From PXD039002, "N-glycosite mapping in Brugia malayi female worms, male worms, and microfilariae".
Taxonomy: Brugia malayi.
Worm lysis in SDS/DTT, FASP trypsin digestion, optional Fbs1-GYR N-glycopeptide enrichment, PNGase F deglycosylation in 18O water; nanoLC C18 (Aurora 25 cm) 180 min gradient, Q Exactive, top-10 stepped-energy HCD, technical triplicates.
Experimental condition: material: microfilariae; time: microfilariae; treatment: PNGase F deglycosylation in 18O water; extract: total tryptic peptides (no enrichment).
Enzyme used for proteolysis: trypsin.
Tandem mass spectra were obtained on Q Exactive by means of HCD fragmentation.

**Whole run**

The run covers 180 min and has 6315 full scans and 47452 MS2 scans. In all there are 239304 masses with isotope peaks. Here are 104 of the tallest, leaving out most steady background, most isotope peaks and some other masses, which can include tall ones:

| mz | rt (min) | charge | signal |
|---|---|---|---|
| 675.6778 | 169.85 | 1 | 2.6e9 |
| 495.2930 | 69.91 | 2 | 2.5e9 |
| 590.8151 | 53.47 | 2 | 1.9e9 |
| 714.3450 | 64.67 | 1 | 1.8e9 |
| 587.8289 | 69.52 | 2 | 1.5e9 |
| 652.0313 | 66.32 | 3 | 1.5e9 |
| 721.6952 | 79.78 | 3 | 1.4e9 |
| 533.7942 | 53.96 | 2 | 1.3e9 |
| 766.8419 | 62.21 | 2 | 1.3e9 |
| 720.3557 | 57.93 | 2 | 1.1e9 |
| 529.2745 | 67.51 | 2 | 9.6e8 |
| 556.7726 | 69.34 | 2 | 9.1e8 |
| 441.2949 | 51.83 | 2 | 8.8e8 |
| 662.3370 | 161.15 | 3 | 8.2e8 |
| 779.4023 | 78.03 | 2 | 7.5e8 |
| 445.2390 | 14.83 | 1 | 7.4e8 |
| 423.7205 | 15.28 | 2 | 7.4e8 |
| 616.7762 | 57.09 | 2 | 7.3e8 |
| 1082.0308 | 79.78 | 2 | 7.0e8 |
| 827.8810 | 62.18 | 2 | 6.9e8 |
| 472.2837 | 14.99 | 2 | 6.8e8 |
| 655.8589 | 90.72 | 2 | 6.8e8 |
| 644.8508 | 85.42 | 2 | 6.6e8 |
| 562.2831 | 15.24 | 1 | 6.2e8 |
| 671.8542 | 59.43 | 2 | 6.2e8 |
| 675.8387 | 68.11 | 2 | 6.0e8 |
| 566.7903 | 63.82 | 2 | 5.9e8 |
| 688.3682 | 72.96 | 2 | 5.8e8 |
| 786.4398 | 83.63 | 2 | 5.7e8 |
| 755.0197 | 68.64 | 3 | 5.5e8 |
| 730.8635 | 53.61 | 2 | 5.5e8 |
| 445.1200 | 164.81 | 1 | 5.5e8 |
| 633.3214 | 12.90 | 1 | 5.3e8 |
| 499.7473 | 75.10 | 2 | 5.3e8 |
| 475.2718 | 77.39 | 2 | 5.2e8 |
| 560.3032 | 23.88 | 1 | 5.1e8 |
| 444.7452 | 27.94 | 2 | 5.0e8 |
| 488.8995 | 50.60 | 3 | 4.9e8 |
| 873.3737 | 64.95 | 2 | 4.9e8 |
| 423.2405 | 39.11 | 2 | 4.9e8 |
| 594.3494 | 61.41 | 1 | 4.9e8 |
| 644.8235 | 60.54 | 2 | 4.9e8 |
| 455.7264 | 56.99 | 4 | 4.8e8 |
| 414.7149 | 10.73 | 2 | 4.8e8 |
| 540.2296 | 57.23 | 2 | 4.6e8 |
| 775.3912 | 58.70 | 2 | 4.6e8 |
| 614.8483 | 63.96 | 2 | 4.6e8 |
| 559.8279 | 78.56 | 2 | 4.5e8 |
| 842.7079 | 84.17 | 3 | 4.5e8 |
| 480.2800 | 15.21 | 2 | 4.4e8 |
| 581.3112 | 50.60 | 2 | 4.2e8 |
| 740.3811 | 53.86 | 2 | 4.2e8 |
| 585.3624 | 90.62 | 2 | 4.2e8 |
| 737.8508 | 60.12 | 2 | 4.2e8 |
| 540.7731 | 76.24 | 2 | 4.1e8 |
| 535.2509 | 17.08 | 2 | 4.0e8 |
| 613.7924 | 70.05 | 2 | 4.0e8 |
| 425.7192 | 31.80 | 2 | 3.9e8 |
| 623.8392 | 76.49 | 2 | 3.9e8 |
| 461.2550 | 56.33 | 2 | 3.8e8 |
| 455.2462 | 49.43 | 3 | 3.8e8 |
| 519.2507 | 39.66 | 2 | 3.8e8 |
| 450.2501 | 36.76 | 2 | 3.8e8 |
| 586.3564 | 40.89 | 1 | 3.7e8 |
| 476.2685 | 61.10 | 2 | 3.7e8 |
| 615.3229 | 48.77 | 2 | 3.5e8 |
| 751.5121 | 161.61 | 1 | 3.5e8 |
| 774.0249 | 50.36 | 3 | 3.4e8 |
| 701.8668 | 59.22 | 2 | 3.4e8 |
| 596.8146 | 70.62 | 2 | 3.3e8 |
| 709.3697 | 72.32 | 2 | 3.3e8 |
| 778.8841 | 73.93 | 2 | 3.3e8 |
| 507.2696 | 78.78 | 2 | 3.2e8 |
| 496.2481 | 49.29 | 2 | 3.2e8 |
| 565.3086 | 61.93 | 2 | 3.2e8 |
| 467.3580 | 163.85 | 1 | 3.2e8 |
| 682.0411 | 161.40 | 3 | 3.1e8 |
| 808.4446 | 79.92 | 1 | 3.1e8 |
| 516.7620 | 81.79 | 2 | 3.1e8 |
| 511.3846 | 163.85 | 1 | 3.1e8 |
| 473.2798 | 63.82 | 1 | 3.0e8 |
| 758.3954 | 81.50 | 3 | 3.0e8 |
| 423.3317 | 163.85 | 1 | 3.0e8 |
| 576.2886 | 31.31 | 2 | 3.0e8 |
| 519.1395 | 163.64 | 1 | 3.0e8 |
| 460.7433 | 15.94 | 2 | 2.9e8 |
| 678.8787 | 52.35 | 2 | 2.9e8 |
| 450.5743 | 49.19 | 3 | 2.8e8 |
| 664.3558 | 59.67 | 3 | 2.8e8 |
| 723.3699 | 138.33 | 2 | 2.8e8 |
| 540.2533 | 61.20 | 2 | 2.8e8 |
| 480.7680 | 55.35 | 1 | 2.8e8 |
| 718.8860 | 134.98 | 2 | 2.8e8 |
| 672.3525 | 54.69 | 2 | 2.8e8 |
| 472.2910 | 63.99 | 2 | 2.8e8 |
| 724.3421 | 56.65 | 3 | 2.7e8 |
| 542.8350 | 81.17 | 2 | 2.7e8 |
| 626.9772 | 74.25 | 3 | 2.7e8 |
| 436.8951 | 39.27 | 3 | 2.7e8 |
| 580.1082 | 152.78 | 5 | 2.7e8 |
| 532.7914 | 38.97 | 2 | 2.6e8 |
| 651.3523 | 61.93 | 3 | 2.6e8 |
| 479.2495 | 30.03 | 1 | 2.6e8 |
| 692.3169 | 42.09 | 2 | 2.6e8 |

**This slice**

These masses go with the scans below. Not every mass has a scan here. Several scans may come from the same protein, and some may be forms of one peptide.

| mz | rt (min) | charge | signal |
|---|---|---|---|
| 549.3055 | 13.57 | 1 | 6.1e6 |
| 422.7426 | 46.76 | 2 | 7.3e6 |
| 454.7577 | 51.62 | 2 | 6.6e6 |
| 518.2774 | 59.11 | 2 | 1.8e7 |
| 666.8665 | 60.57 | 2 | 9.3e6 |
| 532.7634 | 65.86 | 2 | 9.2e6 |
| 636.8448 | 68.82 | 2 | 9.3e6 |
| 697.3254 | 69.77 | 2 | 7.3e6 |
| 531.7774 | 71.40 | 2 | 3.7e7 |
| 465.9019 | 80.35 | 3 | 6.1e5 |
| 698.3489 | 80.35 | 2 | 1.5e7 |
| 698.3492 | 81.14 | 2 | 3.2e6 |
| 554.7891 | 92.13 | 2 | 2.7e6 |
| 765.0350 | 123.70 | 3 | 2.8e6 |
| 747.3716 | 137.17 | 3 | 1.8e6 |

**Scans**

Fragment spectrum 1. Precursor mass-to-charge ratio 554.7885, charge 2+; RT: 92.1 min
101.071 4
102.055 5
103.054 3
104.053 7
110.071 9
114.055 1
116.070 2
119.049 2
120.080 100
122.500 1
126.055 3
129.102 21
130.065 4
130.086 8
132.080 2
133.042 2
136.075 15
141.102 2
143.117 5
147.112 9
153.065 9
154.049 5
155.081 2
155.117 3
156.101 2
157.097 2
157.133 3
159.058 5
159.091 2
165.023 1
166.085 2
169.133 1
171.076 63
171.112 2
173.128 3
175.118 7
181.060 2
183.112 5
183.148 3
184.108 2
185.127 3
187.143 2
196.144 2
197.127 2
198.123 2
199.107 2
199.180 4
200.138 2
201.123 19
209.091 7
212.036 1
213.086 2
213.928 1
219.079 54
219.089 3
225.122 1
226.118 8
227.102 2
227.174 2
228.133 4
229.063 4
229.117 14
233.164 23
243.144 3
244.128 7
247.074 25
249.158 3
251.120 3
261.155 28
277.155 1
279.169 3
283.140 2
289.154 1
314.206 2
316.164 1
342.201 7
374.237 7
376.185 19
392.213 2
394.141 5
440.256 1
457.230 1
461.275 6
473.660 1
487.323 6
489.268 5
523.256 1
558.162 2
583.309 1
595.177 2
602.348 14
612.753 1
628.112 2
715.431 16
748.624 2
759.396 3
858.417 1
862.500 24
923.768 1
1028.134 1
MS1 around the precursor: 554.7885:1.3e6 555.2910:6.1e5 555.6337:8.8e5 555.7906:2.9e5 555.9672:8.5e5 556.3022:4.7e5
Ranked matches:
1) DMFIDIINK	0.99
What each peak is: y1 at 147.112, y2 at 261.155, y3 at 374.237, y4 at 487.323, y5 at 602.348, y6 at 715.431, y7 at 862.500, b2 at 247.074, b3 at 394.141, y1-H2O at 129.102, y1-NH3 at 130.086, y2-H2O at 243.144, y2-NH3 at 244.128, b2-H2O at 229.063, a2 at 219.079, internal-II-CO at 199.180, internal-IN-CO at 200.138, internal-ID-CO at 201.123, internal-II at 227.174, internal-IN at 228.133, internal-ID at 229.117, internal-IDI at 342.201, internal-FID at 376.185, internal-FIDI at 489.268, immonium M at 104.053, immonium F at 120.080

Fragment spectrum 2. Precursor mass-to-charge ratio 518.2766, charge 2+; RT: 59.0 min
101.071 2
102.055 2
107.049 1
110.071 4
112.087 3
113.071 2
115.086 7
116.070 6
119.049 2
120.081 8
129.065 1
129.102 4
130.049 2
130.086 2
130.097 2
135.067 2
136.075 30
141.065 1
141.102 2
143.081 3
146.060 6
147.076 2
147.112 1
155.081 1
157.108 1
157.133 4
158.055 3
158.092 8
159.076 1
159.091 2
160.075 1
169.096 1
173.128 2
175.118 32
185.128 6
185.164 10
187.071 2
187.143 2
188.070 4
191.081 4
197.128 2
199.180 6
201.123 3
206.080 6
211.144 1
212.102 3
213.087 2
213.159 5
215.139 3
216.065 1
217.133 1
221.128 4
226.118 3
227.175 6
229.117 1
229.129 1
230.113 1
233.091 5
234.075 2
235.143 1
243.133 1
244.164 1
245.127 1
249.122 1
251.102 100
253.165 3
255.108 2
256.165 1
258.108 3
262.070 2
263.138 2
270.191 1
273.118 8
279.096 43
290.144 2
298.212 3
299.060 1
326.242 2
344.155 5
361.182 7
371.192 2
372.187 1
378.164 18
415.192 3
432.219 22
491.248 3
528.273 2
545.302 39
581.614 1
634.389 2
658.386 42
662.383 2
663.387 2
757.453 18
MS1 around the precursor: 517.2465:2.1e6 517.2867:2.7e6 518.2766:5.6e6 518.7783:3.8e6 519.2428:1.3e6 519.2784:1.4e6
Ranked matches:
1) DYVILAADR	0.99
What each peak is: y1 at 175.118, y2 at 290.144, y3 at 361.182, y4 at 432.219, y5 at 545.302, y6 at 658.386, y7 at 757.453, b2 at 279.096, b3 at 378.164, b4 at 491.248, y1-H2O at 157.108, y1-NH3 at 158.092, y2-NH3 at 273.118, y3-NH3 at 344.155, y4-NH3 at 415.192, y5-NH3 at 528.273, a2 at 251.102, internal-AA-CO at 115.086, internal-AA at 143.081, internal-LA-CO at 157.133, internal-AD-CO at 159.076, internal-LA at 185.128, internal-VI-CO at 185.164, internal-AD at 187.071, internal-IL-CO at 199.180, internal-VI at 213.159, internal-IL at 227.175, internal-YV-CO at 235.143, internal-LAA at 256.165, internal-AAD at 258.108, internal-YV at 263.138, internal-ILA at 298.212, internal-VIL at 326.242, internal-LAAD at 371.192, immonium R-NH3 at 112.087, immonium Y at 136.075

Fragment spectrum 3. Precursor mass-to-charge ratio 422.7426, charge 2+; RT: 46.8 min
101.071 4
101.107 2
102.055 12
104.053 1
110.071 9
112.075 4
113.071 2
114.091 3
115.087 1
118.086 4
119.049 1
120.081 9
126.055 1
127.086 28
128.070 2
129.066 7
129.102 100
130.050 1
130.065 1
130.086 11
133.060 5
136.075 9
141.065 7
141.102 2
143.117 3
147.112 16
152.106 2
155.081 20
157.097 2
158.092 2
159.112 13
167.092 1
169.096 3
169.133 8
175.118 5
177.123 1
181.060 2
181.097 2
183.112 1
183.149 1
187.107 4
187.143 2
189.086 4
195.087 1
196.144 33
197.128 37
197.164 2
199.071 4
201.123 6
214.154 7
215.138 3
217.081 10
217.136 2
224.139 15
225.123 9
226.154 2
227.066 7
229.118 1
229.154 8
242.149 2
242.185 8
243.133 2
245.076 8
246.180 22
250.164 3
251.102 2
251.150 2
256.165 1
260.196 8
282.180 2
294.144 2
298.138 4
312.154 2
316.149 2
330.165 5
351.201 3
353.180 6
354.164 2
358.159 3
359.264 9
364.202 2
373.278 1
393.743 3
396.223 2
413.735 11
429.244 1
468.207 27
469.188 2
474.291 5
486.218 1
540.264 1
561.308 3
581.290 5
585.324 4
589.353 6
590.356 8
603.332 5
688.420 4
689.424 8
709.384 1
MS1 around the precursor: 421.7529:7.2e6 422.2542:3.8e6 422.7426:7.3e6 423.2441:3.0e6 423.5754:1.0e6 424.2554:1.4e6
Ranked matches:
1) QLEDIKV	0.98
What each peak is: y1 at 118.086, y2 at 246.180, y3 at 359.264, y4 at 474.291, y5 at 603.332, b2 at 242.149, b4 at 486.218, b6^2+ at 364.202, y2-NH3 at 229.154, y5-H2O at 585.324, b2-H2O at 224.139, b2-NH3 at 225.123, b3-H2O at 353.180, b3-NH3 at 354.164, b4-H2O at 468.207, b4-NH3 at 469.188, b5-H2O at 581.290, b6-H2O at 709.384, a1 at 101.071, a2 at 214.154, precursor-H2O^2+ at 413.735, internal-LED at 358.159, immonium K at 101.107, immonium E at 102.055

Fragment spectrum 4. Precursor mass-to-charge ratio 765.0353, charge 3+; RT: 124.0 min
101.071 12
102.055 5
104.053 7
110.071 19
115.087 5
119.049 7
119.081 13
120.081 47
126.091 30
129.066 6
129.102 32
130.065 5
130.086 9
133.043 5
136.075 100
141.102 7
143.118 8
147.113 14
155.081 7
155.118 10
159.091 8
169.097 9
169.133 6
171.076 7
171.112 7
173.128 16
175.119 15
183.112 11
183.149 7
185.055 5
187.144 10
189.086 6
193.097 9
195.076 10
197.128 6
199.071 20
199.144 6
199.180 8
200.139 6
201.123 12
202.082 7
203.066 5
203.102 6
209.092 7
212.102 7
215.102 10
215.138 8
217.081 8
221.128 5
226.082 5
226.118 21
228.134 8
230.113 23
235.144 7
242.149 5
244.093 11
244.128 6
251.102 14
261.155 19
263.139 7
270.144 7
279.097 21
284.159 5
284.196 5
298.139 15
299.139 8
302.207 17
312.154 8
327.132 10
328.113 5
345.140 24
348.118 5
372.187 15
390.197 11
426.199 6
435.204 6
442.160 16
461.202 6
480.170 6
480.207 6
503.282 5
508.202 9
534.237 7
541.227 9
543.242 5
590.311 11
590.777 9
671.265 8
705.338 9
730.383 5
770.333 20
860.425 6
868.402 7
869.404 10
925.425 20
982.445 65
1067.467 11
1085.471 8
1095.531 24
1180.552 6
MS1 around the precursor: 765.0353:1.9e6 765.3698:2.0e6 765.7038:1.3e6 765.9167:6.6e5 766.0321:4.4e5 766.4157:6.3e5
Ranked matches:
1) TQDYYVVDTLIGGYDSIENK	0.99
What each peak is: y1 at 147.113, y2 at 261.155, y3 at 390.197, y4 at 503.282, y5 at 590.311, y6 at 705.338, y7 at 868.402, y8 at 925.425, y9 at 982.445, y10 at 1095.531, b2 at 230.113, b3 at 345.140, b4 at 508.202, b5 at 671.265, b6 at 770.333, b7 at 869.404, b9 at 1085.471, y1-H2O at 129.102, y1-NH3 at 130.086, y2-NH3 at 244.128, y3-H2O at 372.187, b2-H2O at 212.102, b3-H2O at 327.132, b3-NH3 at 328.113, b9-H2O at 1067.467, b10-H2O at 1180.552, a4 at 480.207, internal-IGG at 228.134, internal-LIG at 284.196, internal-YYV at 426.199, internal-DYY at 442.160, internal-DYYV at 541.227, immonium Q at 101.071, immonium E at 102.055, immonium Y at 136.075

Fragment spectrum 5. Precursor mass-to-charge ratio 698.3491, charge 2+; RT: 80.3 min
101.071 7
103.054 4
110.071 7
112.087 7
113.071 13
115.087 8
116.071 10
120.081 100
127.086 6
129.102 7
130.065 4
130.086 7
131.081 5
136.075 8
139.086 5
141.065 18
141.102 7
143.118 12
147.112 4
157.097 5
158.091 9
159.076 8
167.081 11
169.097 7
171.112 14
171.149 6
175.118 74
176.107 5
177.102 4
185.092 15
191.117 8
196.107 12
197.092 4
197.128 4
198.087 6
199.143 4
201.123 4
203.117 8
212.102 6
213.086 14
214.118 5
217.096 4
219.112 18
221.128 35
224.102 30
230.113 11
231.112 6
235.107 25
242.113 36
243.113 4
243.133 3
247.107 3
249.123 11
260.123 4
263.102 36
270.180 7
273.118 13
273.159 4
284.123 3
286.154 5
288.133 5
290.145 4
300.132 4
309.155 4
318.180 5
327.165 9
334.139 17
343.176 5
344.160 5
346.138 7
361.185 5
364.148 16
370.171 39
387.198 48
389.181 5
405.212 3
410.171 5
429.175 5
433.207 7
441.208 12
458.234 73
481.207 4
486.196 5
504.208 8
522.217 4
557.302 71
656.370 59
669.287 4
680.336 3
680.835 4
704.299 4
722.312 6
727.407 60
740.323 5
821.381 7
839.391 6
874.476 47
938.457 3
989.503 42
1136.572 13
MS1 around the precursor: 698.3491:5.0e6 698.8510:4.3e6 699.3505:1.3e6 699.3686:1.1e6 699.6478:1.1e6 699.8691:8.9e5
Ranked matches:
1) GTTFDFAVVAPDR	0.99
What each peak is: y1 at 175.118, y2 at 290.145, y3 at 387.198, y4 at 458.234, y5 at 557.302, y6 at 656.370, y7 at 727.407, y8 at 874.476, y9 at 989.503, y10 at 1136.572, b2 at 159.076, b3 at 260.123, b5 at 522.217, b6 at 669.287, b7 at 740.323, b8 at 839.391, b9 at 938.457, y1-NH3 at 158.091, y2-NH3 at 273.118, y3-NH3 at 370.171, y4-NH3 at 441.208, b2-H2O at 141.065, b3-H2O at 242.113, b4-H2O at 389.181, b5-H2O at 504.208, b7-H2O at 722.312, b8-H2O at 821.381, a2 at 131.081, internal-AP-CO at 141.102, internal-AV-CO at 143.118, internal-AP at 169.097, internal-AV at 171.112, internal-VV-CO at 171.149, internal-PD-CO at 185.092, internal-FA-CO at 191.117, internal-VV at 199.143, internal-PD at 213.086, internal-FA at 219.112, internal-TF-CO at 221.128, internal-TF-H2O at 231.112, internal-FD-CO at 235.107, internal-TF at 249.123, internal-FD at 263.102, internal-AVV at 270.180, internal-APD at 284.123, internal-FAV at 318.180, internal-DFA at 334.139, internal-TFD-H2O at 346.138, internal-TFD at 364.148, internal-FDF at 410.171, internal-DFAV at 433.207, internal-FDFA at 481.207, immonium R-NH3 at 112.087, immonium F at 120.081

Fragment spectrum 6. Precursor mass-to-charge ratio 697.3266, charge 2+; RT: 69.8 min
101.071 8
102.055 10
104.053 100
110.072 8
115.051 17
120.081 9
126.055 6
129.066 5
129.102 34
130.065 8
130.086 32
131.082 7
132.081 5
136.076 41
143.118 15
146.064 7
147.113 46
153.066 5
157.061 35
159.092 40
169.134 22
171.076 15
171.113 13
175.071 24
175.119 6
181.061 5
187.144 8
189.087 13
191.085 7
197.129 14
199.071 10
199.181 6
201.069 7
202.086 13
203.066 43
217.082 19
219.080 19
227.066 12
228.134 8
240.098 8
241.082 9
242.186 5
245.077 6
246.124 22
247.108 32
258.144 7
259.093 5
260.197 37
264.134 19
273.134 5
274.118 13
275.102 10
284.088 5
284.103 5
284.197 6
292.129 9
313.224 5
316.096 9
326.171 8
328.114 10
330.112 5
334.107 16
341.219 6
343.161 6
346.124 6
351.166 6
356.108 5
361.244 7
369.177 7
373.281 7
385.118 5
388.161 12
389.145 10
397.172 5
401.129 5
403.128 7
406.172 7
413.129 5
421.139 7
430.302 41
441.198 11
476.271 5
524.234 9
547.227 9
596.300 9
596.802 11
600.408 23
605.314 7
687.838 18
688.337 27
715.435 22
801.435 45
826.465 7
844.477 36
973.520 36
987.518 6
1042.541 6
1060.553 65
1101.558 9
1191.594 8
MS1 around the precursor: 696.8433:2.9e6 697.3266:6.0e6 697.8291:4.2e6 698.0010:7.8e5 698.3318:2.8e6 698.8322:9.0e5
Ranked matches:
1) SDMSEEDGIGLLK	0.99
What each peak is: y1 at 147.113, y2 at 260.197, y3 at 373.281, y4 at 430.302, y6 at 600.408, y7 at 715.435, y8 at 844.477, y9 at 973.520, y10 at 1060.553, y11 at 1191.594, y11^2+ at 596.300, b2 at 203.066, b3 at 334.107, b4 at 421.139, y1-H2O at 129.102, y1-NH3 at 130.086, y2-H2O at 242.186, y8-H2O at 826.465, y10-H2O at 1042.541, b3-H2O at 316.096, b4-H2O at 403.128, a2 at 175.071, internal-GI-CO at 143.118, internal-GI at 171.113, internal-SE-CO at 189.087, internal-MS-CO at 191.085, internal-SE-H2O at 199.071, internal-MS-H2O at 201.069, internal-SE at 217.082, internal-MS at 219.080, internal-ED-H2O at 227.066, internal-GIG at 228.134, internal-EE-H2O at 241.082, internal-ED at 245.077, internal-EE at 259.093, internal-IGL at 284.197, internal-SEE-H2O at 328.114, internal-GIGL at 341.219, internal-DGIG at 343.161, internal-SEE at 346.124, immonium E at 102.055, immonium M at 104.053, y11^2+ isotope at 596.802

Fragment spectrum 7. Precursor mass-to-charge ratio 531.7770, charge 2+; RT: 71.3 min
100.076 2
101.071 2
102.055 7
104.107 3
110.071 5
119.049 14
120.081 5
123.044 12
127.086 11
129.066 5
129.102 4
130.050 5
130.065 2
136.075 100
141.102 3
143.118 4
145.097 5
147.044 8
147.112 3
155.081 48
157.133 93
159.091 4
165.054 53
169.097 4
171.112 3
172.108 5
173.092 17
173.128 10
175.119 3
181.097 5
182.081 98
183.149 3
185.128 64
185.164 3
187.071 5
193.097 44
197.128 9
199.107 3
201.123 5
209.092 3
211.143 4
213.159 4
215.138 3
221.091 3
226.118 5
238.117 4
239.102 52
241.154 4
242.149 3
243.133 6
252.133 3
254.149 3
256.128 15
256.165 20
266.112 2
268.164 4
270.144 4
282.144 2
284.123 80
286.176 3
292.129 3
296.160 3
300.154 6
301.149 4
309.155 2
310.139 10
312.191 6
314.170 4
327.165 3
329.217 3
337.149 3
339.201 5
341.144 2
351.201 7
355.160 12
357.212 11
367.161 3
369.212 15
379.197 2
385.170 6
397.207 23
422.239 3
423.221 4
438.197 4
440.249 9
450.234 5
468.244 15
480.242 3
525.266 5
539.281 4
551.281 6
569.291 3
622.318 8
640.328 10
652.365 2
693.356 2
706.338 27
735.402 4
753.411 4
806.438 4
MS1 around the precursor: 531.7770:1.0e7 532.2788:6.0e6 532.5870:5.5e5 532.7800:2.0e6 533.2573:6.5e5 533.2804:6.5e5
Ranked matches: unassigned

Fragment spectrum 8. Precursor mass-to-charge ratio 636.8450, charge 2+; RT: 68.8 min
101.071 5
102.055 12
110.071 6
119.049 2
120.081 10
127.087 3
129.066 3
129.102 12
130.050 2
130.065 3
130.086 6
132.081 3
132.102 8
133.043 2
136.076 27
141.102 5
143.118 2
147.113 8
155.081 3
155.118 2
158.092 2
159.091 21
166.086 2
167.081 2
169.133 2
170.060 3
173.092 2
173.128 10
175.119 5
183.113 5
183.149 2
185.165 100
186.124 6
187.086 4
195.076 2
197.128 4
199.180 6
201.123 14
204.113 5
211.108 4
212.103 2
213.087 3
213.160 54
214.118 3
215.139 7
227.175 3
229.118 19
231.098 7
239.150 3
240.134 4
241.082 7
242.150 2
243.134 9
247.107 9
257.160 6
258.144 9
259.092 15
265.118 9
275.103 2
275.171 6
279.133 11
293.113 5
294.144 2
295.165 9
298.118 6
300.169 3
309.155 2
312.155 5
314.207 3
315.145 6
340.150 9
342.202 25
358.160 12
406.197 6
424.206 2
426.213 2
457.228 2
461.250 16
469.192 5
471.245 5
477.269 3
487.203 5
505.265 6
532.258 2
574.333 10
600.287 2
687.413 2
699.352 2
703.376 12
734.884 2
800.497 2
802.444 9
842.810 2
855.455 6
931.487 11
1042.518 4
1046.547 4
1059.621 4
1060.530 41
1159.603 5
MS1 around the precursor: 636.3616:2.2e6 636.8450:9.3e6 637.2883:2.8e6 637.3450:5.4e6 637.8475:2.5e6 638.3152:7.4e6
Ranked matches:
1) IVEEVEIWQK	0.99
What each peak is: y1 at 147.113, y2 at 275.171, y3 at 461.250, y4 at 574.333, y5 at 703.376, y6 at 802.444, y7 at 931.487, y8 at 1060.530, y9 at 1159.603, b2 at 213.160, b3 at 342.202, b4 at 471.245, b6 at 699.352, y1-H2O at 129.102, y1-NH3 at 130.086, y2-H2O at 257.160, y2-NH3 at 258.144, y8-H2O at 1042.518, a2 at 185.165, a3 at 314.207, internal-VE-CO at 201.123, internal-VE-H2O at 211.108, internal-EI-CO at 215.139, internal-VE at 229.118, internal-EE-CO at 231.098, internal-EE-H2O at 241.082, internal-EI at 243.134, internal-EE at 259.092, internal-IW at 300.169, internal-WQ at 315.145, internal-VEE-H2O at 340.150, internal-VEE at 358.160, internal-VEEV at 457.228, internal-EEVE at 487.203, immonium Q at 101.071, immonium E at 102.055, immonium W at 159.091

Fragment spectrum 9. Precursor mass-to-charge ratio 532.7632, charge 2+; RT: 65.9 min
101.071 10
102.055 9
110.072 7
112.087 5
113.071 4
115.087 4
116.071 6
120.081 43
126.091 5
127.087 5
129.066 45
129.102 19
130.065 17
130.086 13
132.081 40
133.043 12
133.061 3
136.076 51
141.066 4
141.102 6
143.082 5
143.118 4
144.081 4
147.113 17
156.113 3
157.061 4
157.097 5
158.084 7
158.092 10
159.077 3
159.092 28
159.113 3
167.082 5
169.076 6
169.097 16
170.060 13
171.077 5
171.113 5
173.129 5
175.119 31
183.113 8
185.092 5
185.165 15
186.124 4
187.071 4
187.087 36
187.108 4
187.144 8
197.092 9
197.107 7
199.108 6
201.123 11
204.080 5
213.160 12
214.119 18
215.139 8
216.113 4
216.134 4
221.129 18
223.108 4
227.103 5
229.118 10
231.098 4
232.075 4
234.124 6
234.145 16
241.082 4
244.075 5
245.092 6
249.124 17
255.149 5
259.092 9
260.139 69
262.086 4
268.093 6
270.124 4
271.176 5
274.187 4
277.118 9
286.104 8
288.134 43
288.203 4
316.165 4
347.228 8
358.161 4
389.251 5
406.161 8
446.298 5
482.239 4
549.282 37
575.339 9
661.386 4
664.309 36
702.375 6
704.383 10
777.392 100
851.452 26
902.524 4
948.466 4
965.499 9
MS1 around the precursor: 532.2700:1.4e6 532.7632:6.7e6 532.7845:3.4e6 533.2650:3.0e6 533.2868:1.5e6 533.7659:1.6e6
Ranked matches:
1) TWLDC(+57.02)TLR	0.99
What each peak is: y1 at 175.119, y2 at 288.203, y3 at 389.251, y4 at 549.282, y5 at 664.309, y6 at 777.392, y7^2+ at 482.239, b2 at 288.134, y1-NH3 at 158.092, y2-NH3 at 271.176, b2-H2O at 270.124, a2 at 260.139, immonium R-NH3 at 112.087, immonium C(cam) at 133.043, immonium W at 159.092

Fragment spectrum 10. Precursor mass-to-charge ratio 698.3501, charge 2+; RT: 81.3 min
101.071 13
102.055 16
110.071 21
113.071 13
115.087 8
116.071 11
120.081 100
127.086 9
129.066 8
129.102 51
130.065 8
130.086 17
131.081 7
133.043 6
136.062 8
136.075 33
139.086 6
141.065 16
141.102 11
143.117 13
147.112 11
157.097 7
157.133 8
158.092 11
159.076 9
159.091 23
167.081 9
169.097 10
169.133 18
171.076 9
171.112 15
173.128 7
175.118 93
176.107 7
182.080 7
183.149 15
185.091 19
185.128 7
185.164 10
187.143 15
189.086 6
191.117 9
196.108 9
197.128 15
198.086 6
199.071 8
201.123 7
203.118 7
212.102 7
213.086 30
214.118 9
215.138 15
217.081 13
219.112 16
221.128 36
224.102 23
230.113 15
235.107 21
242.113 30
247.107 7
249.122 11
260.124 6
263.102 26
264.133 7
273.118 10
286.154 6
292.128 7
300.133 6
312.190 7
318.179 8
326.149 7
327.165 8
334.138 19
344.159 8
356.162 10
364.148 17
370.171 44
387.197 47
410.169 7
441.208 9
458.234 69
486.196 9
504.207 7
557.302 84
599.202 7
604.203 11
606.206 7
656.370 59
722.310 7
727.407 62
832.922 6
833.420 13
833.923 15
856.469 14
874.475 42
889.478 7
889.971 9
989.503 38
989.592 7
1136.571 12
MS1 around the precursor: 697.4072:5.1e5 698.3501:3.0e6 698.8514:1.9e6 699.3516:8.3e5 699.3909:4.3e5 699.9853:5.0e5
The same precursor as scan 5. The peaks in common include scan 5's y3, y4, y5, y6, y7, y8, y9 and y10.
Ranked matches:
1) GTTFDFAVVAPDR	0.99
What each peak is: y1 at 175.118, y3 at 387.197, y4 at 458.234, y5 at 557.302, y6 at 656.370, y7 at 727.407, y8 at 874.475, y9 at 989.503, y10 at 1136.571, b2 at 159.076, b3 at 260.124, y1-NH3 at 158.092, y2-NH3 at 273.118, y3-NH3 at 370.171, y4-NH3 at 441.208, y8-H2O at 856.469, b2-H2O at 141.065, b3-H2O at 242.113, b5-H2O at 504.207, b7-H2O at 722.310, a2 at 131.081, internal-AP-CO at 141.102, internal-AV-CO at 143.117, internal-AP at 169.097, internal-AV at 171.112, internal-PD-CO at 185.091, internal-FA-CO at 191.117, internal-PD at 213.086, internal-FA at 219.112, internal-TF-CO at 221.128, internal-FD-CO at 235.107, internal-TF at 249.122, internal-FD at 263.102, internal-FAV at 318.179, internal-DFA at 334.138, internal-TFD at 364.148, internal-FDF at 410.169, immonium F at 120.081

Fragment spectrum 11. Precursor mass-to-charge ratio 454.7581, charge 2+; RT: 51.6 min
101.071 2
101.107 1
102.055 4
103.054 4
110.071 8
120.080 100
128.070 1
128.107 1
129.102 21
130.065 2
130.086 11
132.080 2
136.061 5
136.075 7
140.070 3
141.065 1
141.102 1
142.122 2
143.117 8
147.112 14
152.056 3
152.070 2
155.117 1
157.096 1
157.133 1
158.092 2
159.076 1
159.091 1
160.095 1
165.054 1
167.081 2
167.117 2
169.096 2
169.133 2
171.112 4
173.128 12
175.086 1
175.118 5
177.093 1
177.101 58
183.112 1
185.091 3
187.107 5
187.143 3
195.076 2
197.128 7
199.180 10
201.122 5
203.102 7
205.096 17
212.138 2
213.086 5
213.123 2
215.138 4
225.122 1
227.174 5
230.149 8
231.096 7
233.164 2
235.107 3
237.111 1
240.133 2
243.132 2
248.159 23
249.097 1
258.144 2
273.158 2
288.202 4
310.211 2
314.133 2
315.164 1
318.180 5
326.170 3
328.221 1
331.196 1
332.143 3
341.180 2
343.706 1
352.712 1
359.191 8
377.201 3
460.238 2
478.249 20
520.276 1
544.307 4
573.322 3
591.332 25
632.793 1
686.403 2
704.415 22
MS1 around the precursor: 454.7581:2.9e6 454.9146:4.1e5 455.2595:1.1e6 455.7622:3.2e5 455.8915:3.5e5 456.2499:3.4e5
Ranked matches:
1) GFLLTETK	0.99
What each peak is: y1 at 147.112, y2 at 248.159, y3 at 377.201, y4 at 478.249, y5 at 591.332, y6 at 704.415, y6^2+ at 352.712, b2 at 205.096, b3 at 318.180, y1-H2O at 129.102, y1-NH3 at 130.086, y2-H2O at 230.149, y3-H2O at 359.191, y4-H2O at 460.238, y5-H2O at 573.322, y6-H2O at 686.403, y6-H2O^2+ at 343.706, a2 at 177.101, internal-LT-CO at 187.143, internal-LT-H2O at 197.128, internal-LL-CO at 199.180, internal-TE-CO at 203.102, internal-TE-H2O at 213.086, internal-LT at 215.138, internal-LL at 227.174, internal-TE at 231.096, internal-LLT-H2O at 310.211, internal-TET-H2O at 314.133, internal-LLT at 328.221, internal-TET at 332.143, immonium K at 101.107, immonium E at 102.055, immonium F at 120.080

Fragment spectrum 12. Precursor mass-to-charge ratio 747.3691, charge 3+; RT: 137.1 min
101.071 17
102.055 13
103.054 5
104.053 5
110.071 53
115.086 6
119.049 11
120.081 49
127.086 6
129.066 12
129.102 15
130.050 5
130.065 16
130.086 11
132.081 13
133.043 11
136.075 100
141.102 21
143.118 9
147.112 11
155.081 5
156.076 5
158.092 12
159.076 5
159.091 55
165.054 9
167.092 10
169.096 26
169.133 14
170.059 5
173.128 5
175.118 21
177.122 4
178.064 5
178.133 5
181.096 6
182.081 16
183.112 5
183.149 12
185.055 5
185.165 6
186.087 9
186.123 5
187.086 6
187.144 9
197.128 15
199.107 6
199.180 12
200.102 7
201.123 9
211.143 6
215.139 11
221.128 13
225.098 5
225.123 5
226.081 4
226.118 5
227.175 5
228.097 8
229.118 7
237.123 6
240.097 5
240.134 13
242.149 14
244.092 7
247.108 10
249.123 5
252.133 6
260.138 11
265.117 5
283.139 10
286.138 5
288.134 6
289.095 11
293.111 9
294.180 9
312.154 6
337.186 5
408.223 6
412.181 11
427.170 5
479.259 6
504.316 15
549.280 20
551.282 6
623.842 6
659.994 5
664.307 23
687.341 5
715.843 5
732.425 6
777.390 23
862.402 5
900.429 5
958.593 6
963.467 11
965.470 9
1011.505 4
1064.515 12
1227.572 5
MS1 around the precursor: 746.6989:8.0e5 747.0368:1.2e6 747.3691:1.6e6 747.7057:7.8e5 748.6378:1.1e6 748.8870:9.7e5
Ranked matches:
1) GSTPANELQIYTWLDC(+57.02)TLR picked at isotope +2	0.90
What each peak is: y1 at 175.118, y4 at 549.280, y5 at 664.307, y6 at 777.390, y7 at 963.467, y8 at 1064.515, y9 at 1227.572, b10 at 1011.505, y1-NH3 at 158.092, y3-H2O^2+ at 186.123, b3-H2O at 228.097, internal-PAN at 283.139, internal-STP at 286.138, internal-PANE at 412.181, immonium Q at 101.071, immonium E at 102.055, immonium C(cam) at 133.043, immonium Y at 136.075, immonium W at 159.091

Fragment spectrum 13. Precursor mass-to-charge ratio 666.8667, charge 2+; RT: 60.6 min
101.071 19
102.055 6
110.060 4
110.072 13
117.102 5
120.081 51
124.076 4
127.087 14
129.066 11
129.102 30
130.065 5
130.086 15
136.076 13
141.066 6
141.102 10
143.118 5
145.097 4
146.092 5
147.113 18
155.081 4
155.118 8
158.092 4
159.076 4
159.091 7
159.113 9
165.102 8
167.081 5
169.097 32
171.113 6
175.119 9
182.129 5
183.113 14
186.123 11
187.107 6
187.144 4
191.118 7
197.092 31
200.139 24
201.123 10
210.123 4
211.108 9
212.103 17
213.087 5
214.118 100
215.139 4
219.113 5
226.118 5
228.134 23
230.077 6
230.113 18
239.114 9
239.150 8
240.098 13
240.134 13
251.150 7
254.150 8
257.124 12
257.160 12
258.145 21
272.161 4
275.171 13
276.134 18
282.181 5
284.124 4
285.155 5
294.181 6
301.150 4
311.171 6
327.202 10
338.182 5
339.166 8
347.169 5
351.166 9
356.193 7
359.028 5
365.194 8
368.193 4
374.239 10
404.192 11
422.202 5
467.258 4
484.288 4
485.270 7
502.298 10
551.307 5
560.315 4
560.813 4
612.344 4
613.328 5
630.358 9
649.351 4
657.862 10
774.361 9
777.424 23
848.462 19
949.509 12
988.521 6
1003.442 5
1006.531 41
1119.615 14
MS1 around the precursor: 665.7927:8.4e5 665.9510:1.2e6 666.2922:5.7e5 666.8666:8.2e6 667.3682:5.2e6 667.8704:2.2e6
Ranked matches:
1) VNLGTAFQQVQK	0.99
What each peak is: y1 at 147.113, y2 at 275.171, y3 at 374.239, y4 at 502.298, y5 at 630.358, y6 at 777.424, y7 at 848.462, y8 at 949.509, y9 at 1006.531, y10 at 1119.615, y10^2+ at 560.315, b2 at 214.118, b3 at 327.202, b5 at 485.270, y1-H2O at 129.102, y1-NH3 at 130.086, y2-H2O at 257.160, y2-NH3 at 258.145, y4-H2O at 484.288, y5-NH3 at 613.328, y9-H2O at 988.521, y10-H2O^2+ at 551.307, b2-NH3 at 197.092, b5-H2O at 467.258, a2 at 186.123, precursor-H2O^2+ at 657.862, internal-GT-H2O at 141.066, internal-LG-CO at 143.118, internal-GT at 159.076, internal-LG at 171.113, internal-AF-CO at 191.118, internal-NL-CO at 200.139, internal-GTA-H2O at 212.103, internal-AF at 219.113, internal-NL at 228.134, internal-GTA at 230.113, internal-LGT-H2O at 254.150, internal-QQ at 257.124, internal-LGT at 272.161, internal-FQ at 276.134, internal-NLG at 285.155, internal-AFQ at 347.169, internal-QQV at 356.193, internal-FQQ at 404.192, immonium Q at 101.071, immonium F at 120.081, y10^2+ isotope at 560.813

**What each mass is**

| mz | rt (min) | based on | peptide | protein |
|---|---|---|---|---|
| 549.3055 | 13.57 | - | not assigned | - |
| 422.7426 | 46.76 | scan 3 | QLEDIKV | Bma-pbs-4 |
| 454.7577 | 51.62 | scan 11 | GFLLTETK | Bm3485 (A0A0H5SAF4) |
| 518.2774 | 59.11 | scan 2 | DYVILAADR | Bma-pbs-4 |
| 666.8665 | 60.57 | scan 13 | VNLGTAFQQVQK | Bm3485 (A0A0H5SAF4) |
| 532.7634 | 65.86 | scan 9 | TWLDC(+57.02)TLR | 18 kDa Sin3-associated polypeptide (A0A0J9XV36) |
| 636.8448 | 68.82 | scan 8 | IVEEVEIWQK | Bm3485 (A0A0H5SAF4) |
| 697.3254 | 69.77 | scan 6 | SDMSEEDGIGLLK | Bma-pbs-4 |
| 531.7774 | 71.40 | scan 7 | not assigned | - |
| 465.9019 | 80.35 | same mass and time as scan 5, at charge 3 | GTTFDFAVVAPDR | 18 kDa Sin3-associated polypeptide (A0A0J9XV36) |
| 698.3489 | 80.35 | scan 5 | GTTFDFAVVAPDR | 18 kDa Sin3-associated polypeptide (A0A0J9XV36) |
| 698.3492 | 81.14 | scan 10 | GTTFDFAVVAPDR | 18 kDa Sin3-associated polypeptide (A0A0J9XV36) |
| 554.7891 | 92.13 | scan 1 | DMFIDIINK | Bm3485 (A0A0H5SAF4) |
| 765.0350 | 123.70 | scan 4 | TQDYYVVDTLIGGYDSIENK | Bma-pbs-4 |
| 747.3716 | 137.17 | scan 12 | GSTPANELQIYTWLDC(+57.02)TLR picked at isotope +2 | 18 kDa Sin3-associated polypeptide (A0A0J9XV36) |

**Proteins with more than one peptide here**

- Scans 1, 8, 11 and 13: 4 peptides of Bm3485 (Bm3485, A0A0H5SAF4). These scans cover residues 129-136, 466-474, 514-525 and 634-643 of its 1541 residues.
- Scans 2, 3, 4 and 6: 4 peptides of Proteasome subunit beta (Bma-pbs-4, A0A1P6BL35). These scans cover residues 14-22, 98-117, 155-167 and 196-202 of its 202 residues.
- Scans 5, 9, 10 and 12: 3 peptides of 18 kDa Sin3-associated polypeptide (Bm2247, A0A0J9XV36). These scans cover residues 46-64 and 81-93 of its 165 residues.